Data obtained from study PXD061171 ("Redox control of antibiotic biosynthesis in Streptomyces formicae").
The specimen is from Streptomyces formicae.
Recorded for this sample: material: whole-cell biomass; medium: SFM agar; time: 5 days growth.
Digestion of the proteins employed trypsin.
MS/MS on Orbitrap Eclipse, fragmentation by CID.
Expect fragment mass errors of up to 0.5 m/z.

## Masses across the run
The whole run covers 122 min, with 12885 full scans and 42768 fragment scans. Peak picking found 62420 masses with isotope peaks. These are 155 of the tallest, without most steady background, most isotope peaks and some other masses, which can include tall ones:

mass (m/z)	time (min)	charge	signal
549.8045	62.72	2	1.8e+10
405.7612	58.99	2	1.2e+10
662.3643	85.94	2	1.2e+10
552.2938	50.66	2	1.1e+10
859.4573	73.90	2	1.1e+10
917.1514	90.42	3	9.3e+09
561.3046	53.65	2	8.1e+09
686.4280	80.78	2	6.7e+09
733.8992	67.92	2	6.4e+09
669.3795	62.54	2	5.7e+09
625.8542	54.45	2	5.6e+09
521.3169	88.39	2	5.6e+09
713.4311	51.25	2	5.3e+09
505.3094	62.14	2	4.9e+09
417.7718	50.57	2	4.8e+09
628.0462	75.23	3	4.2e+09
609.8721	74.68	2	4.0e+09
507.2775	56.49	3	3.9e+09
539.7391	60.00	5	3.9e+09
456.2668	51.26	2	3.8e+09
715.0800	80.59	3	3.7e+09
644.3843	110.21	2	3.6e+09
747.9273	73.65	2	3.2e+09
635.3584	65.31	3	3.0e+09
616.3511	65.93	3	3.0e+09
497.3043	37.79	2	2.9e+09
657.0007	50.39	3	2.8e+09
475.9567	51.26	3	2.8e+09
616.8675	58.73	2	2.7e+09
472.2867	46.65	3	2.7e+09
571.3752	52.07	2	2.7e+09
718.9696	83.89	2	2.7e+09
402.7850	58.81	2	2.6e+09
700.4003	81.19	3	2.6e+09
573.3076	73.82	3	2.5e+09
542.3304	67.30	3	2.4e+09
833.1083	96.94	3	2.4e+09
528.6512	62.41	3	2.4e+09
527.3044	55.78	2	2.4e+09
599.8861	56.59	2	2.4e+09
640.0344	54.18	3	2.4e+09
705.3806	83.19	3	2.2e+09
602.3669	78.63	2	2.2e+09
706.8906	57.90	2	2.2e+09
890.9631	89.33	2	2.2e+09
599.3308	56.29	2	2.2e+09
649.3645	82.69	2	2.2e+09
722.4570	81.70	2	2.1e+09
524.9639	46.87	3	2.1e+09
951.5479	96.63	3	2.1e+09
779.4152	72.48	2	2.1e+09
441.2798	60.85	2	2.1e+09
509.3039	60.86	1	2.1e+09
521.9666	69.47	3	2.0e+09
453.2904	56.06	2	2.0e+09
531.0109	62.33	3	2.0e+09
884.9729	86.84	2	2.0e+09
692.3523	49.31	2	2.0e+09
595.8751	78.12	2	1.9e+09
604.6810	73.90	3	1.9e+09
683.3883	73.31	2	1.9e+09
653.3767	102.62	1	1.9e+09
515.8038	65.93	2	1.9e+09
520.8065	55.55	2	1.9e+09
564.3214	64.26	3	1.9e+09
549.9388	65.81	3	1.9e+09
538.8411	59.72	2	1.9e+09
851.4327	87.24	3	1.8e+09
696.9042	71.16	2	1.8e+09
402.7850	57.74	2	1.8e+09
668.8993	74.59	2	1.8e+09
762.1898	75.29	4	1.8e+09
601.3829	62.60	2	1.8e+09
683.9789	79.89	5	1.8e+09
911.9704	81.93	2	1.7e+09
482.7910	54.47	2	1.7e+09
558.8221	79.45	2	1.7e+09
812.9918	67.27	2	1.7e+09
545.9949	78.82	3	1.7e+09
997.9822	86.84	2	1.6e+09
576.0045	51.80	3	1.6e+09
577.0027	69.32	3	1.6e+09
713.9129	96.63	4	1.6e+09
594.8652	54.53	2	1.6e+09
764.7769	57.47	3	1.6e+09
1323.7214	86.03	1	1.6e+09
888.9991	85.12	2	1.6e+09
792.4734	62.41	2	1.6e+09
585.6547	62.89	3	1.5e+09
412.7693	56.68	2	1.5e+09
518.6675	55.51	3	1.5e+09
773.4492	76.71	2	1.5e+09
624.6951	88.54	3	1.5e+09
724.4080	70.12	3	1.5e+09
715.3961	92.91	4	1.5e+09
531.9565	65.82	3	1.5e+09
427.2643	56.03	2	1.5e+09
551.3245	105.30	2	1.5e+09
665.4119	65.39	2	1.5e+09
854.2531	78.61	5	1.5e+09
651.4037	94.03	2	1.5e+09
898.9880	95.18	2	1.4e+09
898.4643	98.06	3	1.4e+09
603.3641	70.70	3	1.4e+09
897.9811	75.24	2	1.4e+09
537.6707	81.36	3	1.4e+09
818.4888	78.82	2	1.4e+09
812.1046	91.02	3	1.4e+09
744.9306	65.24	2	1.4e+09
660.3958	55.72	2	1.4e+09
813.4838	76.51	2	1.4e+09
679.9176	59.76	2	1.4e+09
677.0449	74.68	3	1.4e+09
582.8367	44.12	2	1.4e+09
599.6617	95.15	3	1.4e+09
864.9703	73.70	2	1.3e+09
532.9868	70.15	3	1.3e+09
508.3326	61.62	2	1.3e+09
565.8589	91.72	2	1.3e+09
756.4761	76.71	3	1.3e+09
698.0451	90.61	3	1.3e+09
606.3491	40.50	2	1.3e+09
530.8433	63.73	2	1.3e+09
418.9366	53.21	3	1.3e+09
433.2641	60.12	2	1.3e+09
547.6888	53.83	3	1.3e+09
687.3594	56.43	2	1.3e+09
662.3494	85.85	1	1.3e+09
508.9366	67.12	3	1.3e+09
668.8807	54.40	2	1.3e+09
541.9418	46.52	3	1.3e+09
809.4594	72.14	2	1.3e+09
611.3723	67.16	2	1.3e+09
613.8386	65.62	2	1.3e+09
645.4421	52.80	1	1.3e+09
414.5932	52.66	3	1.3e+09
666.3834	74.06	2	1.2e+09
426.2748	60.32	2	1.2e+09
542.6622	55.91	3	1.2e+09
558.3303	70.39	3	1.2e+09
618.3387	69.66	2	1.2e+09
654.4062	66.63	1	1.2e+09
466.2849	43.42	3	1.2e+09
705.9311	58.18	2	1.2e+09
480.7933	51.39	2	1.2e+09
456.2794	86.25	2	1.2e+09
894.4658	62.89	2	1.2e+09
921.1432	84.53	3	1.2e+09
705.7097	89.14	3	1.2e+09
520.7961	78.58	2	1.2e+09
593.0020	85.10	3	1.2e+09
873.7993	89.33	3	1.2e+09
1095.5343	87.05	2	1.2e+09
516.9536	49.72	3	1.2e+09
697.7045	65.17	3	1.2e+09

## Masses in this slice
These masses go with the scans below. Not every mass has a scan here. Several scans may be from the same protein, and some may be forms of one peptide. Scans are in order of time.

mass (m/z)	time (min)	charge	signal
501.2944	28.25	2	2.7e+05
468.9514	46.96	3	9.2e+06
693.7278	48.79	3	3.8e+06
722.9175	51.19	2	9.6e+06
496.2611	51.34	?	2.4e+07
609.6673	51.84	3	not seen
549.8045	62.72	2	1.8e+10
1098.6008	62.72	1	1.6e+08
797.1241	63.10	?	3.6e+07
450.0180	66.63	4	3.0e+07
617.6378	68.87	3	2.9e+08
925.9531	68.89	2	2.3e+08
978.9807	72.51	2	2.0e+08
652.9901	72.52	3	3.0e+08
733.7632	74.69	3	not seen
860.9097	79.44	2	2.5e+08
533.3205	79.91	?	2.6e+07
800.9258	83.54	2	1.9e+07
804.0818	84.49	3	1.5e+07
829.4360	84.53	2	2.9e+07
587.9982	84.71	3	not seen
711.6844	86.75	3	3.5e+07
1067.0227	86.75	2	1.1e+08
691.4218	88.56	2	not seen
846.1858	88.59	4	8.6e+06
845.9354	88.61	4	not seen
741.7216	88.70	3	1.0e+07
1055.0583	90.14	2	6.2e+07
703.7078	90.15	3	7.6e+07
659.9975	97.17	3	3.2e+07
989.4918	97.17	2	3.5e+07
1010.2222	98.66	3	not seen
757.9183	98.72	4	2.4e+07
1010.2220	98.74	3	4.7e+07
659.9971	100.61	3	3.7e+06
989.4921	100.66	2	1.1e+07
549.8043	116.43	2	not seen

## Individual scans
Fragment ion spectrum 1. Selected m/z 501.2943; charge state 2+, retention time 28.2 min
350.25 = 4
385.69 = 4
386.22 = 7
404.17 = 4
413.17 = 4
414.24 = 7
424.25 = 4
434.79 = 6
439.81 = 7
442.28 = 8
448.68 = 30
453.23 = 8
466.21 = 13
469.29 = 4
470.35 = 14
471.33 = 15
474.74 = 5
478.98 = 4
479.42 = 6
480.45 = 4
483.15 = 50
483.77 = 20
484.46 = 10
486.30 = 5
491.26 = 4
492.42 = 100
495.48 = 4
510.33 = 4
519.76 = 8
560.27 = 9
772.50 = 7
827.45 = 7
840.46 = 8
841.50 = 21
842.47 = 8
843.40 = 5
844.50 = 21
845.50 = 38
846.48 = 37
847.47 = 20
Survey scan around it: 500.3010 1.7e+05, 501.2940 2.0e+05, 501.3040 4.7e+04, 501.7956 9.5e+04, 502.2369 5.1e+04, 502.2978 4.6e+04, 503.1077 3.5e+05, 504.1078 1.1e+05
Assignments:
ion	m/z
y6	560.27
b1	442.28
b6	827.45
a1	414.24
precursor-H2O(2+)	492.42
Peptide call: [TMTpro]-HSGLAGR - very low, 35% or [TMTpro]-HTVAGGR - very low, 10%
More than one peptide fits the precursor and some of the fragments.
Protein: Long-chain-fatty-acid--CoA ligase (KY5_2837c, A0A291Q8P4), if the peptide is right

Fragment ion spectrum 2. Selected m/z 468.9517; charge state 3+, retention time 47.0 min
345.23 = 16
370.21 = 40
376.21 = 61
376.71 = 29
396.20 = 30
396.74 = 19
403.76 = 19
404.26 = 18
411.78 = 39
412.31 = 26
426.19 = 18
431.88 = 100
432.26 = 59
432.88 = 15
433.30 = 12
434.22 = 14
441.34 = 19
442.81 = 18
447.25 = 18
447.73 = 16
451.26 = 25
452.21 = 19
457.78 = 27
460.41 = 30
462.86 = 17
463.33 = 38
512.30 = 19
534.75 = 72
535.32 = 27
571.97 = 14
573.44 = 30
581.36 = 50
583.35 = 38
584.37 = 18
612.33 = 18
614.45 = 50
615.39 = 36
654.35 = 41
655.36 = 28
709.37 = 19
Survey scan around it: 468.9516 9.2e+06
Assignments:
ion	m/z
y4	512.30
y5	583.35
y6	654.35
y7(2+)	396.20
b1	404.26
b3	614.45
b5(2+)	411.78
b6(2+)	447.25
a1 or b4(2+)	376.21
precursor-H2O(3+)	463.33
y5+i	584.37
Peptide call: [TMTpro]-VPLHAAHSLR - high, 99%
Protein: Putative esterase/lipase (KY5_2106, A0A291Q6Q8)

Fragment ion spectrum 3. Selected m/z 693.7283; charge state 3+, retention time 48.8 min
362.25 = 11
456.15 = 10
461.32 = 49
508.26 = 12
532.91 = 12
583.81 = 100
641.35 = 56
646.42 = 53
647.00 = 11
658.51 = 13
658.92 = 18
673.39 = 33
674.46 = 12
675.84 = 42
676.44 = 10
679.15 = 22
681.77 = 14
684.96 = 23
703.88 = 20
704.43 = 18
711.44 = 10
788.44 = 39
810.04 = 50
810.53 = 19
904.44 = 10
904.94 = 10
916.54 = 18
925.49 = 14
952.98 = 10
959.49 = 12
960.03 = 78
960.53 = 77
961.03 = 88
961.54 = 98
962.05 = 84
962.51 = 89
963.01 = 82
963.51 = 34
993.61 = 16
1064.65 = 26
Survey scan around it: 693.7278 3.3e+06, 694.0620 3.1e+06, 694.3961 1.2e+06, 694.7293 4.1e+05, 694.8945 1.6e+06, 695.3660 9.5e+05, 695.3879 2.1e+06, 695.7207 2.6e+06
Assignments:
ion	m/z
y6	993.61
y7	1064.65
y7(2+)	532.91
y9(2+)	646.42
y10(2+)	703.88
y12(2+)	810.04
b1	362.25
b2	461.32
b4	673.39
b5	788.44
b6	916.54
b12(2+)	904.94
b13(2+)	952.98
b7(2+) or y11(3+)	508.26
b4+i	674.46
Peptide call: [TMTpro]-GVPDDQVASTTK[TMTpro]PR - high, 99%
Protein: Putative penicillin acylase (KY5_1558c, A0A291Q500)

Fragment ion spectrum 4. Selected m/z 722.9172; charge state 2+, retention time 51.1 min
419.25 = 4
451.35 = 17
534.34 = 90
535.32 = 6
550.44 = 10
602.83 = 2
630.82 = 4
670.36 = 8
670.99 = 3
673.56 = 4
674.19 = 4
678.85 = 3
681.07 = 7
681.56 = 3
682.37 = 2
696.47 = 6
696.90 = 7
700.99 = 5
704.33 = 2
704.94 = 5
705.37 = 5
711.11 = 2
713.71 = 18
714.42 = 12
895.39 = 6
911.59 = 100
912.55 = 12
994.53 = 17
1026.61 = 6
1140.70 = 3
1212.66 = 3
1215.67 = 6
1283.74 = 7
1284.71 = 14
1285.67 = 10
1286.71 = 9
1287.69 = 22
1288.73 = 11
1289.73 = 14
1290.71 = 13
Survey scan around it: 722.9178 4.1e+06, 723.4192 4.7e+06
Assignments:
ion	m/z
y1	451.35
y2	550.44
y5	911.59
y6	1026.61
b1	419.25
b2	534.34
b5	895.39
b6	994.53
y3-NH3	696.47
a4	704.33
b2+i	535.32
y5+i	912.55
Peptide call: [TMTpro]-NDPTYVK[TMTpro] - high, 98%
Protein: Putative penicillin acylase (KY5_1558c, A0A291Q500)

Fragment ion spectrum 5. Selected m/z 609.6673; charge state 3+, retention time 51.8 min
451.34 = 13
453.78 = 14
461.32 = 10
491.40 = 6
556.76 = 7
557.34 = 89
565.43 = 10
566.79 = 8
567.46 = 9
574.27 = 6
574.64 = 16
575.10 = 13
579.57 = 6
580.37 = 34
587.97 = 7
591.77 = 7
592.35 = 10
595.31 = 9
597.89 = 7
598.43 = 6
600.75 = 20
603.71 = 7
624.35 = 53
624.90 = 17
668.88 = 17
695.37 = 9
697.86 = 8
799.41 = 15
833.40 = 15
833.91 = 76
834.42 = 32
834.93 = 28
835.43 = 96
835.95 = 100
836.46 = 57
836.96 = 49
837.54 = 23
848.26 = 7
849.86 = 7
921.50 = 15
Assignments:
ion	m/z
y1	451.34
y2	580.37
y3	695.37
y5	921.50
y5(2+)	461.32
y9(2+)	668.88
b1	491.40
b2	592.35
b5(2+)	453.78
b7(2+)	566.79
b8(2+)	624.35
precursor-H2O(3+)	603.71
Peptide call: [TMTpro]-WTASRPEDEK[TMTpro] - high, 99%
Protein: Probable dual-specificity RNA methyltransferase RlmN (rlmN, A0A291QH92)

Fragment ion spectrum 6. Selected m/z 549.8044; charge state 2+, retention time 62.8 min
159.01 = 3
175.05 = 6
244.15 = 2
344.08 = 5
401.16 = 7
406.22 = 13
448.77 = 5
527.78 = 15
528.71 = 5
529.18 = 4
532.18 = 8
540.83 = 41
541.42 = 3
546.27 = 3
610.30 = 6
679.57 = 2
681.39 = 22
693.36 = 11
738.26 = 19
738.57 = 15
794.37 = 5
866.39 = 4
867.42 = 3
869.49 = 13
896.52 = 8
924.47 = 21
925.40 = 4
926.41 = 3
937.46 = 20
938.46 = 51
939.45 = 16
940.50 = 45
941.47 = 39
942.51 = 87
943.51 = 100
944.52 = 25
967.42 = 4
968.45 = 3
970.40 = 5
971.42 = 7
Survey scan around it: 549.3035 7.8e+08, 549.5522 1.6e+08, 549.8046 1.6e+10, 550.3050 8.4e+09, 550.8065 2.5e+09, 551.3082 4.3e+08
Assignments:
ion	m/z
y1	175.05
y5	546.27
y6	693.36
b1	406.22
b3	610.30
b4	681.39
b5	738.26
b6	924.47
y2-NH3	344.08
y3-NH3	401.16
y5-NH3	529.18
a6	896.52
precursor-H2O(2+)	540.83
immonium W	159.01
b6+i	925.40
Peptide call: [TMTpro]-TFGAGWR - high, 99%
Protein: Flagellar hook-length control protein FliK (KY5_7610, A0A291QM47)

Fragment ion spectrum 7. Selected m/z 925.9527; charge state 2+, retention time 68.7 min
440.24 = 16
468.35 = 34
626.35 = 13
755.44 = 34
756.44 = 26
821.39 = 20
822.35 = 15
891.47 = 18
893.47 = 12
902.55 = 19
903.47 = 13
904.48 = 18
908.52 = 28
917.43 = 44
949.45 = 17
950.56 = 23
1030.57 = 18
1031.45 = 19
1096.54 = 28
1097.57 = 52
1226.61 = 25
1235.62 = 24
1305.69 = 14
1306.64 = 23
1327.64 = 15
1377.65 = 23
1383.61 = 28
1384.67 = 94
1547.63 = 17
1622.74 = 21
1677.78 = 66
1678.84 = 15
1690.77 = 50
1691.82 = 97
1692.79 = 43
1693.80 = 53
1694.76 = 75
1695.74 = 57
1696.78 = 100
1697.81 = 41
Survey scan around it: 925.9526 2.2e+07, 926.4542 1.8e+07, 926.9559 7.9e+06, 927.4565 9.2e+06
Assignments:
ion	m/z
y8	821.39
y10	949.45
y11	1096.54
y14	1383.61
b1	468.35
b3	626.35
b4	755.44
b5	902.55
b7	1030.57
b10	1305.69
a1	440.24
precursor-H2O(2+)	917.43
b5+i	903.47
Peptide call: [TMTpro]-YGTEFGAGFAAGQDR - fairly high, 90%
Protein: Putative penicillin acylase (KY5_1558c, A0A291Q500)

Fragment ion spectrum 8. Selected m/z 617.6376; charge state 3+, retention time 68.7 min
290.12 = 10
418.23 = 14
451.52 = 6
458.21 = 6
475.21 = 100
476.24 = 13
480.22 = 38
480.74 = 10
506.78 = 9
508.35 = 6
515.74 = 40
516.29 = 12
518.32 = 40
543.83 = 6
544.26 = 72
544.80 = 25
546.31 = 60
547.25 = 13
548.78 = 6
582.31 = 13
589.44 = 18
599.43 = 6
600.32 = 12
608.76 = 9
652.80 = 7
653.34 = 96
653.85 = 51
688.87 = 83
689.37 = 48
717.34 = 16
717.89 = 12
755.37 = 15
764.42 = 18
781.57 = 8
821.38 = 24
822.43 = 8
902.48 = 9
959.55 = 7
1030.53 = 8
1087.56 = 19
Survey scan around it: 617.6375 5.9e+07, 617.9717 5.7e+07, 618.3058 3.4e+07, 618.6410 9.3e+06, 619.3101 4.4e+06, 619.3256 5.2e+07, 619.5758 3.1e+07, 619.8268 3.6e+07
The same neutral mass as scan 7, at another charge and at about the same time. The peaks in common include scan 7's b4, b5, b7 and y8.
Assignments:
ion	m/z
y2	290.12
y3	418.23
y4	475.21
y5	546.31
y7	764.42
y8	821.38
y11(2+)	548.78
b4	755.37
b5	902.48
b6	959.55
b6(2+)	480.22
b7	1030.53
b7(2+)	515.74
b8	1087.56
b8(2+)	544.26
b10(2+)	653.34
b11(2+)	688.87
b12(2+)	717.34
b13(2+)	781.57
y4-NH3	458.21
y6-H2O	599.43
y6-NH3	600.32
b7-H2O(2+)	506.78
b9-H2O(2+)	608.76
y4+i	476.24
y5+i	547.25
y8+i	822.43
Peptide call: [TMTpro]-YGTEFGAGFAAGQDR - high, 99%
Protein: Putative penicillin acylase (KY5_1558c, A0A291Q500)

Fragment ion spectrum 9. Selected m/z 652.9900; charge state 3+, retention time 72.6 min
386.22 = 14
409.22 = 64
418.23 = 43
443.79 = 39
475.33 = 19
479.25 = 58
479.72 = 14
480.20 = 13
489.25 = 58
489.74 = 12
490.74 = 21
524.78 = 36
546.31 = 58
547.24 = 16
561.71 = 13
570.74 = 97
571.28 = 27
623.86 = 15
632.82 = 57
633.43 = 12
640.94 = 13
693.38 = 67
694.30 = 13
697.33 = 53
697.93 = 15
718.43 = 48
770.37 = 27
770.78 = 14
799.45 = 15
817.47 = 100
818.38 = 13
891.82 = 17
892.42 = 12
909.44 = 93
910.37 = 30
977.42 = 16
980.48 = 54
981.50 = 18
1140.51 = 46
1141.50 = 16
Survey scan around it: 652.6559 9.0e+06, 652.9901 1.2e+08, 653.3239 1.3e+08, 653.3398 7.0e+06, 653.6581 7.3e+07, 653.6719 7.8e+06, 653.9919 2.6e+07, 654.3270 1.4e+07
Assignments:
ion	m/z
y3	418.23
y4	489.25
y5	546.31
y6	693.38
y8	909.44
y9	980.48
y9(2+)	490.74
y10	1140.51
y10(2+)	570.74
b2	475.33
b5	718.43
b6	817.47
b7	977.42
b8(2+)	524.78
b10(2+)	632.82
b13(2+)	770.37
b15(2+)	891.82
y10-H2O(2+)	561.71
b10-H2O(2+)	623.86
b11-H2O(2+) or y13-H2O(2+)	697.33
y5+i	547.24
y6+i	694.30
b6+i	818.38
y8+i	910.37
y9+i	981.50
y10+i	1141.50
Peptide call: [TMTpro]-AVADGVC[Carbamidomethyl]AN[Deamidated]TFGAGWR - fairly high, 90%
Protein: Flagellar hook-length control protein FliK (KY5_7610, A0A291QM47)

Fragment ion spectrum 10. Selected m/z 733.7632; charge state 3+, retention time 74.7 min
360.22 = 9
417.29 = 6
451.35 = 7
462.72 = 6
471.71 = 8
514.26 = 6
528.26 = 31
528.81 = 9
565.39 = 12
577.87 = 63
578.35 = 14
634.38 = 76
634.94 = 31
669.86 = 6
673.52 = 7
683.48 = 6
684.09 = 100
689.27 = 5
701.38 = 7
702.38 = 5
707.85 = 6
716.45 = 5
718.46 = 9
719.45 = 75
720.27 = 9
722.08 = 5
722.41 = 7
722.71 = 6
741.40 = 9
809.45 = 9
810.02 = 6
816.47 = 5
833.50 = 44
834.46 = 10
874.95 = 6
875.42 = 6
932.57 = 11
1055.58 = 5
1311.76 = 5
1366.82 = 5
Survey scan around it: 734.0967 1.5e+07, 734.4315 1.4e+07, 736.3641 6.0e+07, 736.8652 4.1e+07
Assignments:
ion	m/z
y1	451.35
y2	565.39
y4	719.45
y4(2+)	360.22
y5	833.50
y5(2+)	417.29
y6	932.57
b7(2+)	471.71
b8	1055.58
b8(2+)	528.26
b9(2+)	577.87
b10(2+)	634.38
b11	1366.82
b11(2+)	684.09
b12(2+)	741.40
b15(2+)	874.95
y5-NH3	816.47
b14-NH3(2+) or b14-H2O(2+)	809.45
y4+i	720.27
y5+i	834.46
Peptide call: [TMTpro]-HGDAISGLVLVNPGNK[TMTpro] - high, 99%
Protein: Putative esterase/lipase (KY5_2106, A0A291Q6Q8)

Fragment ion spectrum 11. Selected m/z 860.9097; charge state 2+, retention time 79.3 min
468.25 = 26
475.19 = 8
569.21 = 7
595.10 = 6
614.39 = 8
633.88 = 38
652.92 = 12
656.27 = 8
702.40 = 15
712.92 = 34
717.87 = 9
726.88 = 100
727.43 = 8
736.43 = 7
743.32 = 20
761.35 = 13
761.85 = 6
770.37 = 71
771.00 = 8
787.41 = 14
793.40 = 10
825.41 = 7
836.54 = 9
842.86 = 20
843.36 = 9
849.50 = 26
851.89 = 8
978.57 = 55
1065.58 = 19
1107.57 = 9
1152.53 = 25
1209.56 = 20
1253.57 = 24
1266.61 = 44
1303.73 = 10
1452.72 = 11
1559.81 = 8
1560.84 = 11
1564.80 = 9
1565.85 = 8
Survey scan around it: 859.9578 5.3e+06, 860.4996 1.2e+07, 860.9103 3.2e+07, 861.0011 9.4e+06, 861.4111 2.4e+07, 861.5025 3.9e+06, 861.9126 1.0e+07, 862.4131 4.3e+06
Assignments:
ion	m/z
y5	569.21
y6	656.27
y7	743.32
y12	1253.57
b1	468.25
b4	736.43
b5	849.50
b6	978.57
b7	1065.58
b8	1152.53
b9	1209.56
b10	1266.61
b11	1452.72
precursor-H2O(2+)	851.89
Peptide call: [TMTpro]-YGPNLESSGGWSY - high, 99%
Protein: Flagellar hook-length control protein FliK (KY5_7610, A0A291QM47)

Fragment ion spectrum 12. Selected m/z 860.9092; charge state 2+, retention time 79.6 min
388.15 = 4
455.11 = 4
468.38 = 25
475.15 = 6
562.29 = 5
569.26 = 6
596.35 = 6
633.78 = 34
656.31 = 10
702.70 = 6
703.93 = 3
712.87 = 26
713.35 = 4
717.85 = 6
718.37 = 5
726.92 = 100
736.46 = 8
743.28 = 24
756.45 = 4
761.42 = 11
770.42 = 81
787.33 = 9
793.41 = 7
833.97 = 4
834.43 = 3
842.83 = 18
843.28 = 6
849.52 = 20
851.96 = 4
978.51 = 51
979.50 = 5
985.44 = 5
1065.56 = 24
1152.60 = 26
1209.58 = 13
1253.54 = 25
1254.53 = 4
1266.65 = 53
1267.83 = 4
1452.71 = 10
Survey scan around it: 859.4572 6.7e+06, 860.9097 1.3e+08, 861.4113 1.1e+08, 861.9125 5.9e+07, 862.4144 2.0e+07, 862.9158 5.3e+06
The same precursor as scan 11 and at about the same time. Shared peaks include that scan's b8, b9, b10, b11, y5, y6, y7 and y12.
Assignments:
ion	m/z
y3	455.11
y5	569.26
y6	656.31
y7	743.28
y9	985.44
y12	1253.54
b1	468.38
b4	736.46
b5	849.52
b6	978.51
b7	1065.56
b8	1152.60
b9	1209.58
b10	1266.65
b11	1452.71
b4-H2O	718.37
precursor-H2O(2+)	851.96
b6+i	979.50
y12+i	1254.53
b10+i	1267.83
Peptide call: [TMTpro]-YGPNLESSGGWSY - high, 99%
Protein: Flagellar hook-length control protein FliK (KY5_7610, A0A291QM47)

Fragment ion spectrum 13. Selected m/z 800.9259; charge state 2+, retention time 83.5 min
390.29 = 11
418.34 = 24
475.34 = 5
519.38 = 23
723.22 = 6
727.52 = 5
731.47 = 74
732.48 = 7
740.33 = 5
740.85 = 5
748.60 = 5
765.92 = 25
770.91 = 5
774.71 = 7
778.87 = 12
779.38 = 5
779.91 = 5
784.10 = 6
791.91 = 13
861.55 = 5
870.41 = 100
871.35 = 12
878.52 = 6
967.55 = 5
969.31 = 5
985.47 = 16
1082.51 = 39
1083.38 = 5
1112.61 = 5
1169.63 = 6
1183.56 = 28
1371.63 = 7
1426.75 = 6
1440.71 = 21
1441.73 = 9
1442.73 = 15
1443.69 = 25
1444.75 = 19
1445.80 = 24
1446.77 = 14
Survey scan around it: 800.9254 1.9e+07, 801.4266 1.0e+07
Assignments:
ion	m/z
y7	870.41
y8	985.47
y9	1082.51
y10	1183.56
b1	418.34
b2	519.38
b4	731.47
b5	878.52
b7	1112.61
b8	1169.63
b10	1426.75
y8-H2O	967.55
a1	390.29
precursor-H2O(2+)	791.91
b4+i	732.48
y7+i	871.35
y9+i	1083.38
Peptide call: [TMTpro]-ITPDFYAGWAR - high, 99%
Protein: Flagellar hook-length control protein FliK (KY5_7610, A0A291QM47)

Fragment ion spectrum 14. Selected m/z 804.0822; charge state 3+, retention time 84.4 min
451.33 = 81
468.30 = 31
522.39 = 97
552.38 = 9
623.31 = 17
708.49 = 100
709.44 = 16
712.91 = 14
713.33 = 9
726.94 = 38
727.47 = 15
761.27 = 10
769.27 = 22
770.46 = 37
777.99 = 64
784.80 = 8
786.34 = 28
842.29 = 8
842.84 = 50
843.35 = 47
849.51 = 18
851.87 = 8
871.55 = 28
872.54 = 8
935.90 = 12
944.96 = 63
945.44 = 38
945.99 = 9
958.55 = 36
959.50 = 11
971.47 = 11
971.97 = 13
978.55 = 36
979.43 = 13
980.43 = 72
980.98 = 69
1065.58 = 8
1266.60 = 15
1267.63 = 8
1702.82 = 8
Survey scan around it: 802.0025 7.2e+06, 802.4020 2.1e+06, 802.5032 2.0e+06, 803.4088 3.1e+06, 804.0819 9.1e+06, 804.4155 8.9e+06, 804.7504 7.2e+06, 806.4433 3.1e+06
Relative to scan 11, the neutral mass is about 689.42 Da heavier. The peaks in common include scan 11's b1, b5, b6, b7 and b10.
Assignments:
ion	m/z
y1	451.33
y2	522.39
y3	708.49
y4	871.55
y5	958.55
y15(2+)	971.97
b1	468.30
b5	849.51
b6	978.55
b7	1065.58
b10	1266.60
b11(2+)	726.94
b12(2+)	770.46
b13	1702.82
b13(2+)	851.87
b14(2+)	944.96
b15(2+)	980.43
b12-H2O(2+)	761.27
b13-H2O(2+)	842.84
b14-H2O(2+)	935.90
b15-H2O(2+)	971.47
y3+i	709.44
y4+i	872.54
y5+i	959.50
b6+i	979.43
b10+i	1267.63
Peptide call: [TMTpro]-YGPNLESSGGWSYWAK[TMTpro] - high, 99%
Protein: Flagellar hook-length control protein FliK (KY5_7610, A0A291QM47)

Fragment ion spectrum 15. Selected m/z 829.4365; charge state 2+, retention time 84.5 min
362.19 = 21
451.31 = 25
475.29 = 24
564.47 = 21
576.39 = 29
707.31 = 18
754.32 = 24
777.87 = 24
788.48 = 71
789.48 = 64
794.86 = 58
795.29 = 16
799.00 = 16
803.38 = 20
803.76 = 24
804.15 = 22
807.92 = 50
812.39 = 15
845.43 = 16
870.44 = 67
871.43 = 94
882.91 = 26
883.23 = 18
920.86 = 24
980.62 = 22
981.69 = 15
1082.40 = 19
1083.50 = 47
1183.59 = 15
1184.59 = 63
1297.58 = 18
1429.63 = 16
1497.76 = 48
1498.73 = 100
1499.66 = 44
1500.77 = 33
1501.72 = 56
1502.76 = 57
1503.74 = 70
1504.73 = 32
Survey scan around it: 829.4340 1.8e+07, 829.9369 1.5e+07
Compared with scan 13, this peptide measures about 57.02 Da heavier. Recurring here: scan 13's y7, y9 and y10. Moved by the same mass: that scan's b1 to 475.29 (b2 here), b2 to 576.39 (b3 here), b4 to 788.48 (b5 here).
Assignments:
ion	m/z
y7	870.44
y9	1082.40
y10	1183.59
b1	362.19
b2	475.29
b3	576.39
b5	788.48
Peptide call: [TMTpro]-GITPDFYAGWAR - low, 60%
Protein: Flagellar hook-length control protein FliK (KY5_7610, A0A291QM47), if the peptide is right

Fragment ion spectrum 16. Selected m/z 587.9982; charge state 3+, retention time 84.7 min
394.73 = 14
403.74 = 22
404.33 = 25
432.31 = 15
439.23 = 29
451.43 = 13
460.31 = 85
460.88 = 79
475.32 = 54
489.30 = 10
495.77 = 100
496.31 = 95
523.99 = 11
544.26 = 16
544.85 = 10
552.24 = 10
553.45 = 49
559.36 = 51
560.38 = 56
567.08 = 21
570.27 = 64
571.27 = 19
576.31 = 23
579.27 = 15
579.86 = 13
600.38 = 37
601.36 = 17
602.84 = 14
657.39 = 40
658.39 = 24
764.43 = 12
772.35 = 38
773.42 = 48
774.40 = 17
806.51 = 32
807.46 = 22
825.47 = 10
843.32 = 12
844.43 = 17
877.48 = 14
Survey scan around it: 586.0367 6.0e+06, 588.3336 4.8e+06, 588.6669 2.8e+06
Assignments:
ion	m/z
y4	432.31
y6	600.38
y7	657.39
y8	772.35
y9	843.32
b4	806.51
b7(2+)	553.45
y6+i	601.36
Peptide call: [TMTpro]-TWTLLADGPAGTVR - fairly high, 90%
Protein: Flagellar hook-length control protein FliK (KY5_7610, A0A291QM47)

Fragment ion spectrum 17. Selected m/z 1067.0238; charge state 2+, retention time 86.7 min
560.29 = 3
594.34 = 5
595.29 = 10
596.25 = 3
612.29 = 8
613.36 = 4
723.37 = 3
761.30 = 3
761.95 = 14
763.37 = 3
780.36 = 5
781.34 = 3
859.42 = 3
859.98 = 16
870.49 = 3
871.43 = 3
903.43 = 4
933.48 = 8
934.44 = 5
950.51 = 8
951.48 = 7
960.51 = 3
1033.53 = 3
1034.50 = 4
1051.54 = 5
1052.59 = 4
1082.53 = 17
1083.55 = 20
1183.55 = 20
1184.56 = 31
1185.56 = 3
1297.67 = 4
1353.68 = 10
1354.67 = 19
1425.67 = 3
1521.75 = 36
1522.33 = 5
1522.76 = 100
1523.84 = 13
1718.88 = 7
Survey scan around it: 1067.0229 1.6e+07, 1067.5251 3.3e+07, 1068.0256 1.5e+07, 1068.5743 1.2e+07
Relative to scan 13, the neutral mass is about 532.20 Da heavier. Recurring here: that scan's y7, y9 and y10. Moved by the same mass: that scan's b1 to 950.51 (b10 here), b2 to 1051.54 (b11 here).
Assignments:
ion	m/z
y5	560.29
y6	723.37
y7	870.49
y9	1082.53
y10	1183.55
y12	1353.68
y14	1521.75
y14(2+)	761.30
y16(2+)	859.42
b6	612.29
b8	780.36
b10	950.51
b11	1051.54
b6-H2O	594.34
b6-NH3	595.29
b8-NH3	763.37
b10-NH3	933.48
b11-H2O	1033.53
b11-NH3	1034.50
b6-NH3+i	596.25
b6+i	613.36
b8+i	781.34
b10-NH3+i	934.44
Peptide call: VDNSPVPAGITPDFYAGWAR - fairly high, 90%
Protein: Flagellar hook-length control protein FliK (KY5_7610, A0A291QM47)

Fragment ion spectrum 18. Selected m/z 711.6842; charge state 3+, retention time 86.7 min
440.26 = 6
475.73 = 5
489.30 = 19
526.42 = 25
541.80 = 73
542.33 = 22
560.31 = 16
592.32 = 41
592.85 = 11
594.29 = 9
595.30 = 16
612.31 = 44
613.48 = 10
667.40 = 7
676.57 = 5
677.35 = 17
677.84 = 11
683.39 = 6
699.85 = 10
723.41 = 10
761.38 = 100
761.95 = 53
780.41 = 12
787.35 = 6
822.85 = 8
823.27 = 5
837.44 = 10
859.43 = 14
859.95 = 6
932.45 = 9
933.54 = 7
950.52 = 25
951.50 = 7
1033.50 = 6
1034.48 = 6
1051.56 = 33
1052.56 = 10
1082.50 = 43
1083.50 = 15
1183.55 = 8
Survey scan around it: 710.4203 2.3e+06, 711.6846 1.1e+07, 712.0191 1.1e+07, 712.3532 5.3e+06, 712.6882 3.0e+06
The same neutral mass as scan 17, at another charge and at about the same time. Shared peaks include that scan's b10, b11, y5, y6, y9, y10, y14(2+) and y16(2+).
Assignments:
ion	m/z
y4	489.30
y5	560.31
y6	723.41
y9	1082.50
y9(2+)	541.80
y10	1183.55
y10(2+)	592.32
y12(2+)	677.35
y14(2+)	761.38
y16(2+)	859.43
b6	612.31
b8	780.41
b9	837.44
b10	950.52
b10(2+)	475.73
b11	1051.56
b11(2+)	526.42
b15(2+)	787.35
b16(2+)	822.85
y5-H2O	542.33
b6-H2O	594.29
b6-NH3	595.30
b11-H2O	1033.50
b6+i	613.48
b10+i	951.50
b11+i	1052.56
y9+i	1083.50
Peptide call: VDNSPVPAGITPDFYAGWAR - fairly high, 90%
Protein: Flagellar hook-length control protein FliK (KY5_7610, A0A291QM47)

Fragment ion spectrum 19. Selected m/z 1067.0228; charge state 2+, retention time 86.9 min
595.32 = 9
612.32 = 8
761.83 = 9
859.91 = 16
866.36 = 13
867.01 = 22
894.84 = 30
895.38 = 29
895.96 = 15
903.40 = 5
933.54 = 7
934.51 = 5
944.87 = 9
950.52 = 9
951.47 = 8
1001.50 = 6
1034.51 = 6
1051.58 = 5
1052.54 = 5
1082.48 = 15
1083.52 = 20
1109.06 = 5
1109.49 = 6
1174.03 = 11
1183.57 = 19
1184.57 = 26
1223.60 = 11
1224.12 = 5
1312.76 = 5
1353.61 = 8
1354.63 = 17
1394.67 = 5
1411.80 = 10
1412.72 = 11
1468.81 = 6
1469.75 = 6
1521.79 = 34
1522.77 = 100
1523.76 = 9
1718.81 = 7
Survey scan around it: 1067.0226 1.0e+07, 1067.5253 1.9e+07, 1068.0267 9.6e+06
Same neutral mass as scan 18, in a different charge state and at about the same time. Shared peaks include scan 18's b6, b10, b11, y9, y10, y14(2+) and y16(2+).
Assignments:
ion	m/z
y9	1082.48
y10	1183.57
y12	1353.61
y14	1521.79
y14(2+)	761.83
y16(2+)	859.91
b6	612.32
b10	950.52
b11	1051.58
b6-NH3	595.32
b10-NH3	933.54
b11-NH3	1034.51
b10-NH3+i	934.51
Peptide call: VDNSPVPAGITPDFYAGWAR - fairly high, 90%
Protein: Flagellar hook-length control protein FliK (KY5_7610, A0A291QM47)

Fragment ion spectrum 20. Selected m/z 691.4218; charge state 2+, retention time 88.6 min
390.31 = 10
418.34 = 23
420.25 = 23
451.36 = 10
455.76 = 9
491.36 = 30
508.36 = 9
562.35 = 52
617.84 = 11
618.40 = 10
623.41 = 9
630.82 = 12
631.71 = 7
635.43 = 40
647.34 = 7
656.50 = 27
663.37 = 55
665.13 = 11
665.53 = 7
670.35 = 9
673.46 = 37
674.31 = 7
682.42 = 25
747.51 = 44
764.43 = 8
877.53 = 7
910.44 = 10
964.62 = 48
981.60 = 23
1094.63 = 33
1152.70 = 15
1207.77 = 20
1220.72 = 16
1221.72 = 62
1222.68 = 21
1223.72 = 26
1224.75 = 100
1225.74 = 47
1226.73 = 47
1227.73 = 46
Assignments:
ion	m/z
y5	635.43
y6	764.43
y7	877.53
y8	964.62
b1	418.34
b4	747.51
b5	910.44
b6	981.60
b7	1094.63
b8	1207.77
a1	390.31
b3 or y5-NH3	618.40
precursor-H2O(2+)	682.42
Peptide call: [TMTpro]-LSIEYALIR - low, 50% or [TMTpro]-ISIEYALIR - low, 50%
The I/L forms fit the peaks equally well.
Protein: Probable dual-specificity RNA methyltransferase RlmN (rlmN, A0A291QH92)

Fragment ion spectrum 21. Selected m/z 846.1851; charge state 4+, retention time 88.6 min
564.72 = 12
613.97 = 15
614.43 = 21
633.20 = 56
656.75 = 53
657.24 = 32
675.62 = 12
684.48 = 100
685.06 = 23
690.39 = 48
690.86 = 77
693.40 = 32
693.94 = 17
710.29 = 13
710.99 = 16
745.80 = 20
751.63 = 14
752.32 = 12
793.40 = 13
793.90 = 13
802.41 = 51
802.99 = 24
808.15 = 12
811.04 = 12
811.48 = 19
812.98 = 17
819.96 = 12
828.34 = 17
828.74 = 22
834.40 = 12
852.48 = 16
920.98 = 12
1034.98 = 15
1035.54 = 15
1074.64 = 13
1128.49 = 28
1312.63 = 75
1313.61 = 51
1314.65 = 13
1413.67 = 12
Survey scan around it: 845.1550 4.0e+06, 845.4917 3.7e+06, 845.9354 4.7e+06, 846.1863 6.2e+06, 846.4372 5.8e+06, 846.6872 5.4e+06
Assignments:
ion	m/z
y11	1128.49
y11(2+)	564.72
y13	1312.63
y14	1413.67
y24(3+)	812.98
b9(2+)	693.40
b11(2+)	802.41
b14(3+)	633.20
b16(2+)	1034.98
b16(3+)	690.39
y8-NH3	828.34
b17-H2O(2+)	1074.64
b15(3+) or y13(2+)	656.75
y13+i	1313.61
Peptide call: [TMTpro]-REPEELIVDFAVHGATPSPADGPATSWAR with an M+1 precursor - fairly high, 90%
Protein: FAD-binding FR-type domain-containing protein (KY5_1690, A0A291Q598)

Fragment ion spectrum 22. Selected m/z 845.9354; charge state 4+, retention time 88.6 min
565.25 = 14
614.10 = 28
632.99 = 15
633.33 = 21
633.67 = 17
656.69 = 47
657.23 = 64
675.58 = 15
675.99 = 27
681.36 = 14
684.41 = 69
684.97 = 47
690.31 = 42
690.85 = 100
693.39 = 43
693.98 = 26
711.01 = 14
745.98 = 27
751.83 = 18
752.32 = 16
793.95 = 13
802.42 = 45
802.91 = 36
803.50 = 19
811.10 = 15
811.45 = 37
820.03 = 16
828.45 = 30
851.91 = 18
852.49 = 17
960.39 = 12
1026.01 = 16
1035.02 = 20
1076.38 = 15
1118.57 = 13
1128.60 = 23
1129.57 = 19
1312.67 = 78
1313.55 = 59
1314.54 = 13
Assignments:
ion	m/z
y9	960.39
y11	1128.60
y13	1312.67
b9(2+)	693.39
b11(2+)	802.42
b12(2+)	851.91
b14(3+)	633.33
b16(2+)	1035.02
y8-NH3	828.45
b16-H2O(2+)	1026.01
b15(3+) or y13(2+)	656.69
y11+i	1129.57
y13+i	1313.55
Peptide call: [TMTpro]-REPEELIVDFAVHGATPSPADGPATSWAR - fairly high, 90%
Protein: FAD-binding FR-type domain-containing protein (KY5_1690, A0A291Q598)

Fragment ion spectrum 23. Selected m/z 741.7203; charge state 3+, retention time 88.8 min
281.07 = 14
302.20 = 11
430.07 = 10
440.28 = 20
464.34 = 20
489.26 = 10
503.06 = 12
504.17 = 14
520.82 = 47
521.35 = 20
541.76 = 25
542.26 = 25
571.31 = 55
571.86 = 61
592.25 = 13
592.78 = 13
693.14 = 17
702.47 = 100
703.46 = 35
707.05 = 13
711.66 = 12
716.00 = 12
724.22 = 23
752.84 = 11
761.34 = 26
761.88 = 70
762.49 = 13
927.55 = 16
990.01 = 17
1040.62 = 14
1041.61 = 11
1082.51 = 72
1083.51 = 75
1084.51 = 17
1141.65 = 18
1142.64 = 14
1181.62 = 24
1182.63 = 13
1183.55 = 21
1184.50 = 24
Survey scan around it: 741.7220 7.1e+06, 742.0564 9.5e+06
Against scan 17, this peptide measures about 90.11 Da heavier. Recurring here: scan 17's y9, y10 and y14(2+). Shifted by that mass: that scan's b6 to 702.47 (b4 here), b10 to 1040.62 (b8 here), b11 to 1141.65 (b9 here).
Assignments:
ion	m/z
y4	489.26
y9	1082.51
y9(2+)	541.76
y10	1183.55
y10(2+)	592.25
y14(2+)	761.34
b3(2+)	302.20
b4	702.47
b7	927.55
b8	1040.62
b8(2+)	520.82
b9	1141.65
b9(2+)	571.31
b16(2+)	990.01
b4+i	703.46
b8+i	1041.61
b9+i	1142.64
Peptide call: [TMTpro]-NSPVPAGITPDFYAGWAR - fairly high, 90%
Protein: Flagellar hook-length control protein FliK (KY5_7610, A0A291QM47)

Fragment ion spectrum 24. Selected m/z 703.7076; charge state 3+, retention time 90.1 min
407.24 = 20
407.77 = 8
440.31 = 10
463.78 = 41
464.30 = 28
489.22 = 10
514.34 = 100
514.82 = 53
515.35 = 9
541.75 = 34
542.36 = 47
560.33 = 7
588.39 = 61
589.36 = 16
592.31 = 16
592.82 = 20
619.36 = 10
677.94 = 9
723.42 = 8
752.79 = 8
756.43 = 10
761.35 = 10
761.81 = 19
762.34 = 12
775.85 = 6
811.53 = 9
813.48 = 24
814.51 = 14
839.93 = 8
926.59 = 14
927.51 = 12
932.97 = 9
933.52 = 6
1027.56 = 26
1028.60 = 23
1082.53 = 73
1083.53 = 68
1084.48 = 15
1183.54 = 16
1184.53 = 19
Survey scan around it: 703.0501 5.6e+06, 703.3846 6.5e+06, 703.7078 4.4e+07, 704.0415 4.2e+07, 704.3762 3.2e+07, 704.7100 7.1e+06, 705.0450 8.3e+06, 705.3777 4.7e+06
Relative to scan 18, this peptide measures about 23.93 Da lighter. The peaks in common include that scan's y4, y5, y6, y9, y9(2+), y10, y10(2+) and y14(2+). Moved by the same mass, divided by the ion's charge: that scan's b6 to 588.39 (b3 here), b8 to 756.43 (b5 here), b9 to 813.48 (b6 here), b10 to 926.59 (b7 here), b10(2+) to 463.78 (b7(2+) here).
Assignments:
ion	m/z
y4	489.22
y5	560.33
y6	723.42
y9	1082.53
y9(2+)	541.75
y10	1183.54
y10(2+)	592.31
y14(2+)	761.81
b3	588.39
b5	756.43
b6	813.48
b6(2+)	407.24
b7	926.59
b7(2+)	463.78
b8	1027.56
b8(2+)	514.34
b12(2+)	775.85
b14(2+)	839.93
b15(2+)	932.97
b3+i	589.36
b6+i	814.51
Peptide call: [TMTpro]-SPVPAGITPDFYAGWAR - high, 99%
Protein: Flagellar hook-length control protein FliK (KY5_7610, A0A291QM47)

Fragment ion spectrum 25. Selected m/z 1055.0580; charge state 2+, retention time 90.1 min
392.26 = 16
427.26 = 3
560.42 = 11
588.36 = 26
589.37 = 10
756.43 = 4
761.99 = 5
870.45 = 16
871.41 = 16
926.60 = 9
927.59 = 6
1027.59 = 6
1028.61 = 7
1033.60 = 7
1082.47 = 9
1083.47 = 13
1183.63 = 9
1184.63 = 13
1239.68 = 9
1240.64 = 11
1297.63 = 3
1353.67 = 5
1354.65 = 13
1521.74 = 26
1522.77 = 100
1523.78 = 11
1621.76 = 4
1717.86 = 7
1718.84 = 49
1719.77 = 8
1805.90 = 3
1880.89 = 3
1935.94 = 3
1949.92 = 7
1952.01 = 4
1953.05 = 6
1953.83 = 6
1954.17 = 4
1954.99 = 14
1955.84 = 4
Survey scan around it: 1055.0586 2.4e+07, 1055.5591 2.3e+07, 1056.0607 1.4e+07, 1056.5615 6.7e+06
Same neutral mass as scan 24, at another charge and at about the same time. Shared peaks include scan 24's b3, b5, b7, b8, y9 and y10.
Assignments:
ion	m/z
y7	870.45
y9	1082.47
y10	1183.63
y12	1353.67
y14	1521.74
y16	1717.86
b1	392.26
b3	588.36
b5	756.43
b7	926.60
b8	1027.59
b10	1239.68
a3	560.42
b3+i	589.37
b7+i	927.59
Peptide call: [TMTpro]-SPVPAGITPDFYAGWAR - fairly high, 90%
Protein: Flagellar hook-length control protein FliK (KY5_7610, A0A291QM47)

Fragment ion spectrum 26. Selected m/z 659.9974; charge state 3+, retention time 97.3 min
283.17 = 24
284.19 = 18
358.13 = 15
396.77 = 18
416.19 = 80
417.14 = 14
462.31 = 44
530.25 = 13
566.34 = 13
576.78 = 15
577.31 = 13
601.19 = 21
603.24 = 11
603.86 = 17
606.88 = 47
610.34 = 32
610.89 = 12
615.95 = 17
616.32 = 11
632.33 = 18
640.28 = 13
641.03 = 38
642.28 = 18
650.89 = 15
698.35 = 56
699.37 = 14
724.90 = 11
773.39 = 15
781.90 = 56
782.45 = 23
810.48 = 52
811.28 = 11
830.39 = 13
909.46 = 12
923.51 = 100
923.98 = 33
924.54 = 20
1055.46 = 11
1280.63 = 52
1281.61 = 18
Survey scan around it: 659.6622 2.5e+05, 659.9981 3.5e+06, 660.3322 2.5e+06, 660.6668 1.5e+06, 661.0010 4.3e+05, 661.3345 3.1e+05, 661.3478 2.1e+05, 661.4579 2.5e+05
Assignments:
ion	m/z
y3	416.19
y4	530.25
y5	601.19
y6	698.35
y9	1055.46
b4	810.48
b7(2+)	576.78
b8	1280.63
b8(2+)	641.03
b10(2+)	724.90
b11(2+)	781.90
b12(2+)	830.39
a2	610.34
b5(2+) or y8-H2O(2+)	462.31
b11-H2O(2+) or b11-NH3(2+)	773.39
b5 or b13(2+)	923.51
y3+i	417.14
y6+i	699.37
b8+i	1281.61
Peptide call: [TMTpro]-FWTAINDQPANPWN - fairly high, 90%
Protein: Flagellar hook-length control protein FliK (KY5_7610, A0A291QM47)

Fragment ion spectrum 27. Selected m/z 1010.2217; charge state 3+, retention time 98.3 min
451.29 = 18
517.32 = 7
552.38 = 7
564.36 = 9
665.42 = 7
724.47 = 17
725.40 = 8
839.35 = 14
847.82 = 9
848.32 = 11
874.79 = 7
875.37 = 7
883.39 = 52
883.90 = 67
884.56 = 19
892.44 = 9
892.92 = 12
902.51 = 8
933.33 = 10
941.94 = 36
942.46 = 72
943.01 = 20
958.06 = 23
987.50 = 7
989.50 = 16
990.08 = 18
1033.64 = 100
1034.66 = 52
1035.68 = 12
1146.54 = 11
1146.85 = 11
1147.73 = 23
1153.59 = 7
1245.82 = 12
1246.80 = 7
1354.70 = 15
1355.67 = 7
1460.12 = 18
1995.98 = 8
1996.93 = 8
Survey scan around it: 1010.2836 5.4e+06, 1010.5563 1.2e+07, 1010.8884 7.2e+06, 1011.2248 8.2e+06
Assignments:
ion	m/z
y1	451.29
y2	564.36
y3	724.47
y6	1033.64
y6(2+)	517.32
y7	1146.54
y8	1245.82
b7	902.51
b16(2+)	892.92
b17(2+)	942.46
b18	1995.98
b21(2+)	1153.59
b15-H2O(2+)	847.82
b16-H2O(2+)	883.90
b18-H2O(2+)	989.50
y3+i	725.40
y6+i	1034.66
y8+i	1246.80
b18+i	1996.93
Peptide call: [TMTpro]-GGPLSDAYTGDTATTAVLPVLC[Carbamidomethyl]LK[TMTpro] - fairly high, 90%
Protein: Flagellar hook-length control protein FliK (KY5_7610, A0A291QM47)

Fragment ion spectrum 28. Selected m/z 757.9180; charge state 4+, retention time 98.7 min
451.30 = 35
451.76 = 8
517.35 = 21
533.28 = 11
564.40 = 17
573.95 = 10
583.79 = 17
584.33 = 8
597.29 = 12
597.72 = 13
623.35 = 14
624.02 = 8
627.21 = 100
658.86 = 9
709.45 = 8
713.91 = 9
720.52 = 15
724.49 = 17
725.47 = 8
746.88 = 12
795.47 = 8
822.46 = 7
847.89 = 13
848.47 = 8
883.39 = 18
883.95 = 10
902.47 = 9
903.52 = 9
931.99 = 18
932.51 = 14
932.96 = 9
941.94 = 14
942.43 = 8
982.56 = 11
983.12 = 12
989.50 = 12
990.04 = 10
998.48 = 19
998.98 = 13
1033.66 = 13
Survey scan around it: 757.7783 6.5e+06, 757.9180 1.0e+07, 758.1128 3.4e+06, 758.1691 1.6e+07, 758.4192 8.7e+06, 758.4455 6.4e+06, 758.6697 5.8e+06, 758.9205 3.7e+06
The same neutral mass as scan 27, in a different charge state and at about the same time. The peaks in common include that scan's b7, y1, y2, y3, y6 and y6(2+).
Assignments:
ion	m/z
y1	451.30
y2	564.40
y3	724.49
y6	1033.66
y6(2+)	517.35
y7(2+)	573.95
y8(2+)	623.35
y10(2+)	709.45
y12(2+)	795.47
y15(2+)	931.99
y16(2+)	982.56
b7	902.47
b7(2+)	451.76
b12(2+)	720.52
b17(2+)	941.94
b18(2+)	998.48
b13-H2O(2+)	746.88
y3+i	725.47
Peptide call: [TMTpro]-GGPLSDAYTGDTATTAVLPVLC[Carbamidomethyl]LK[TMTpro] - high, 99%
Protein: Flagellar hook-length control protein FliK (KY5_7610, A0A291QM47)

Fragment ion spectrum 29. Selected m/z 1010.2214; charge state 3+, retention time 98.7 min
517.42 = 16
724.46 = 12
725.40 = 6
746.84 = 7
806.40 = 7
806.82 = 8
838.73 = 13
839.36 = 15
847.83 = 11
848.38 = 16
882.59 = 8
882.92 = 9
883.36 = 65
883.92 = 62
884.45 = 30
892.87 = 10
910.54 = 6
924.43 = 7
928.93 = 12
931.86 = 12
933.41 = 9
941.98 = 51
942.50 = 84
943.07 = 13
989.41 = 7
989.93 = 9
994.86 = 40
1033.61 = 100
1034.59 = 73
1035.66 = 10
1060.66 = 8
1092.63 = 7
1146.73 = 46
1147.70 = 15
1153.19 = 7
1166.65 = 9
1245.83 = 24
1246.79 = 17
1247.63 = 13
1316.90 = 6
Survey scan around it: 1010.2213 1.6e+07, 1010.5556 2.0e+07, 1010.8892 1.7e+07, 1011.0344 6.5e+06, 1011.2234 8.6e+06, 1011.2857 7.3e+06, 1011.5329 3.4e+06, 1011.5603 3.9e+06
The same neutral mass as scan 28, in a different charge state and at about the same time. Shared peaks include scan 28's b17(2+), y3, y6, y6(2+) and y15(2+).
Assignments:
ion	m/z
y3	724.46
y6	1033.61
y6(2+)	517.42
y7	1146.73
y8	1245.83
y9	1316.90
y15(2+)	931.86
b9	1166.65
b14(2+)	806.82
b16(2+)	892.87
b17(2+)	941.98
b21(2+)	1153.19
b13-H2O(2+)	746.84
b15-H2O(2+)	847.83
b16-H2O(2+)	883.36
b18-H2O(2+)	989.41
y3+i	725.40
y6+i	1034.59
y7+i	1147.70
y8+i	1246.79
Peptide call: [TMTpro]-GGPLSDAYTGDTATTAVLPVLC[Carbamidomethyl]LK[TMTpro] - fairly high, 90%
Protein: Flagellar hook-length control protein FliK (KY5_7610, A0A291QM47)

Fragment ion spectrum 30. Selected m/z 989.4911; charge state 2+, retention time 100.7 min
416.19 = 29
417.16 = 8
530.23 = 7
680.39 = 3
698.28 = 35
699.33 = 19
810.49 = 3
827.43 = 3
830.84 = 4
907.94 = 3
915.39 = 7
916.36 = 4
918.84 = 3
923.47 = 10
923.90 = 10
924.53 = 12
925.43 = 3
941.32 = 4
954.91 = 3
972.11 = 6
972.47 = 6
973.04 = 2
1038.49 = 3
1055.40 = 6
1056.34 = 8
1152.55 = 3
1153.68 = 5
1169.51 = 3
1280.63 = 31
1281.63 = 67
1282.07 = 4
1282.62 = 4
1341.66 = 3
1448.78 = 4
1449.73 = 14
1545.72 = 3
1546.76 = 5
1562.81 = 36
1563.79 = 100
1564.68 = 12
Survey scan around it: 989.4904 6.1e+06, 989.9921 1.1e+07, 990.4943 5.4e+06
The same neutral mass as scan 26, at another charge, but 3 min later. The peaks in common include that scan's b4, b8, y3, y4, y6 and y9.
Assignments:
ion	m/z
y3	416.19
y4	530.23
y6	698.28
y8	941.32
y9	1055.40
b4	810.49
b5	923.47
b7	1152.55
b8	1280.63
b10	1448.78
b11	1562.81
y6-H2O	680.39
y8-NH3	924.53
y9-NH3	1038.49
b11-NH3	1545.72
y3+i	417.16
y6+i	699.33
y8-NH3+i	925.43
Peptide call: [TMTpro]-FWTAINDQPANPWN - high, 99%
Protein: Flagellar hook-length control protein FliK (KY5_7610, A0A291QM47)

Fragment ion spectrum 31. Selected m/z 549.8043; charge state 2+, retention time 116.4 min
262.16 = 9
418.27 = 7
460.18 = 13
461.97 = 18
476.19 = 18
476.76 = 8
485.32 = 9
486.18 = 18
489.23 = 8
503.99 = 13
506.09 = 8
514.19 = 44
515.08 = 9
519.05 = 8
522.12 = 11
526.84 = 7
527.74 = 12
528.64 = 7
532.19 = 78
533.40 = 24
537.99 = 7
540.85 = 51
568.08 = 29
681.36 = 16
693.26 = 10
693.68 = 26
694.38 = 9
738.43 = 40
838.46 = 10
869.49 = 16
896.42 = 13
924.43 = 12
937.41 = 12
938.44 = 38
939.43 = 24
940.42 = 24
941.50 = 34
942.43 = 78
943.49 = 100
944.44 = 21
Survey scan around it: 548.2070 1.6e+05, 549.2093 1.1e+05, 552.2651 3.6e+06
The same precursor as scan 6, but 54 min later. The peaks in common include scan 6's b4, b5, b6 and y6.
Assignments:
ion	m/z
y3	418.27
y4	489.23
y6	693.26
b4	681.36
b5	738.43
b6	924.43
precursor-H2O(2+)	540.85
Peptide call: [TMTpro]-TFGAGWR - medium, 80%
Protein: Flagellar hook-length control protein FliK (KY5_7610, A0A291QM47), if the peptide is right

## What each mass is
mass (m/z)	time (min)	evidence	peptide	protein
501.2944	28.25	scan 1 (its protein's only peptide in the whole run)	[TMTpro]-HSGLAGR (only a guess)	Long-chain-fatty-acid--CoA ligase (A0A291Q8P4), if the peptide is right (rests on one peptide)
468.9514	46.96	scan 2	[TMTpro]-VPLHAAHSLR	Putative esterase/lipase (A0A291Q6Q8)
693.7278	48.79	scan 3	[TMTpro]-GVPDDQVASTTK[TMTpro]PR	Putative penicillin acylase (A0A291Q500)
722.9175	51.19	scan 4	[TMTpro]-NDPTYVK[TMTpro]	Putative penicillin acylase (A0A291Q500)
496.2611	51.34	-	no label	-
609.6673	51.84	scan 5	[TMTpro]-WTASRPEDEK[TMTpro]	rlmN
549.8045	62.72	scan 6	[TMTpro]-TFGAGWR	Flagellar hook-length control protein FliK (A0A291QM47)
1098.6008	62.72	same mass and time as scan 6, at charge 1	[TMTpro]-TFGAGWR	Flagellar hook-length control protein FliK (A0A291QM47)
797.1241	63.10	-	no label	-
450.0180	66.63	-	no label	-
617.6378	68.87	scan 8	[TMTpro]-YGTEFGAGFAAGQDR	Putative penicillin acylase (A0A291Q500)
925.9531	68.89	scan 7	[TMTpro]-YGTEFGAGFAAGQDR	Putative penicillin acylase (A0A291Q500)
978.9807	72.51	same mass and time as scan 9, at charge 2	[TMTpro]-AVADGVC[Carbamidomethyl]AN[Deamidated]TFGAGWR	Flagellar hook-length control protein FliK (A0A291QM47)
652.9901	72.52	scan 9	[TMTpro]-AVADGVC[Carbamidomethyl]AN[Deamidated]TFGAGWR	Flagellar hook-length control protein FliK (A0A291QM47)
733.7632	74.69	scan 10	[TMTpro]-HGDAISGLVLVNPGNK[TMTpro]	Putative esterase/lipase (A0A291Q6Q8)
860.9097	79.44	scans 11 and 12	[TMTpro]-YGPNLESSGGWSY	Flagellar hook-length control protein FliK (A0A291QM47)
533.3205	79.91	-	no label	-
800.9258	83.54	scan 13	[TMTpro]-ITPDFYAGWAR	Flagellar hook-length control protein FliK (A0A291QM47)
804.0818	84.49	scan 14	[TMTpro]-YGPNLESSGGWSYWAK[TMTpro]	Flagellar hook-length control protein FliK (A0A291QM47)
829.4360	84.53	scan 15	[TMTpro]-GITPDFYAGWAR (uncertain)	Flagellar hook-length control protein FliK (A0A291QM47), if the peptide is right
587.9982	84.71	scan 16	[TMTpro]-TWTLLADGPAGTVR	Flagellar hook-length control protein FliK (A0A291QM47)
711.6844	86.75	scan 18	VDNSPVPAGITPDFYAGWAR	Flagellar hook-length control protein FliK (A0A291QM47)
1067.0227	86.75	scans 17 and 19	VDNSPVPAGITPDFYAGWAR	Flagellar hook-length control protein FliK (A0A291QM47)
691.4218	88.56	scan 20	[TMTpro]-LSIEYALIR (I or L uncertain)	rlmN
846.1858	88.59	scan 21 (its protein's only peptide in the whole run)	[TMTpro]-REPEELIVDFAVHGATPSPADGPATSWAR with an M+1 precursor	FAD-binding FR-type domain-containing protein (A0A291Q598) (rests on one peptide)
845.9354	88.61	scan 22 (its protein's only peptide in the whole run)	[TMTpro]-REPEELIVDFAVHGATPSPADGPATSWAR	FAD-binding FR-type domain-containing protein (A0A291Q598) (rests on one peptide)
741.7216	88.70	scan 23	[TMTpro]-NSPVPAGITPDFYAGWAR	Flagellar hook-length control protein FliK (A0A291QM47)
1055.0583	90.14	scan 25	[TMTpro]-SPVPAGITPDFYAGWAR	Flagellar hook-length control protein FliK (A0A291QM47)
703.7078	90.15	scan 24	[TMTpro]-SPVPAGITPDFYAGWAR	Flagellar hook-length control protein FliK (A0A291QM47)
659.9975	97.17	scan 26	[TMTpro]-FWTAINDQPANPWN	Flagellar hook-length control protein FliK (A0A291QM47)
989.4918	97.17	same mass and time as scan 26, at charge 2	[TMTpro]-FWTAINDQPANPWN	Flagellar hook-length control protein FliK (A0A291QM47)
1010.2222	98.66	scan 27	[TMTpro]-GGPLSDAYTGDTATTAVLPVLC[Carbamidomethyl]LK[TMTpro]	Flagellar hook-length control protein FliK (A0A291QM47)
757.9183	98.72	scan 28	[TMTpro]-GGPLSDAYTGDTATTAVLPVLC[Carbamidomethyl]LK[TMTpro]	Flagellar hook-length control protein FliK (A0A291QM47)
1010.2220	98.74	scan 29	[TMTpro]-GGPLSDAYTGDTATTAVLPVLC[Carbamidomethyl]LK[TMTpro]	Flagellar hook-length control protein FliK (A0A291QM47)
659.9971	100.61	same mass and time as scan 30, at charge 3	[TMTpro]-FWTAINDQPANPWN	Flagellar hook-length control protein FliK (A0A291QM47)
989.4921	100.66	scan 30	[TMTpro]-FWTAINDQPANPWN	Flagellar hook-length control protein FliK (A0A291QM47)
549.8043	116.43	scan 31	[TMTpro]-TFGAGWR (uncertain)	Flagellar hook-length control protein FliK (A0A291QM47), if the peptide is right

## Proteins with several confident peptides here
- Scans 2 and 10: 2 peptides of Putative esterase/lipase (KY5_2106, A0A291Q6Q8). These scans cover residues 106-121 and 160-169 of its 259 residues.
- Scans 3, 4, 7 and 8: 3 peptides of Putative penicillin acylase (KY5_1558c, A0A291Q500). These scans cover residues 116-129, 151-165 and 587-593 of its 945 residues.
- Scans 5 and 20: 2 peptides of Probable dual-specificity RNA methyltransferase RlmN (rlmN, A0A291QH92). These scans cover residues 280-288 and 324-333 of its 368 residues.
- Scans 6, 9, 11, 12, 13, 14, 16, 17, 18, 19, 23, 24, 25, 26, 27, 28, 29 and 30: 11 peptides of Flagellar hook-length control protein FliK (KY5_7610, A0A291QM47). These scans cover residues 40-53, 56-99, 117-132, 141-156 and 165-178 of its 178 residues. Scans 15 and 31 may belong here too.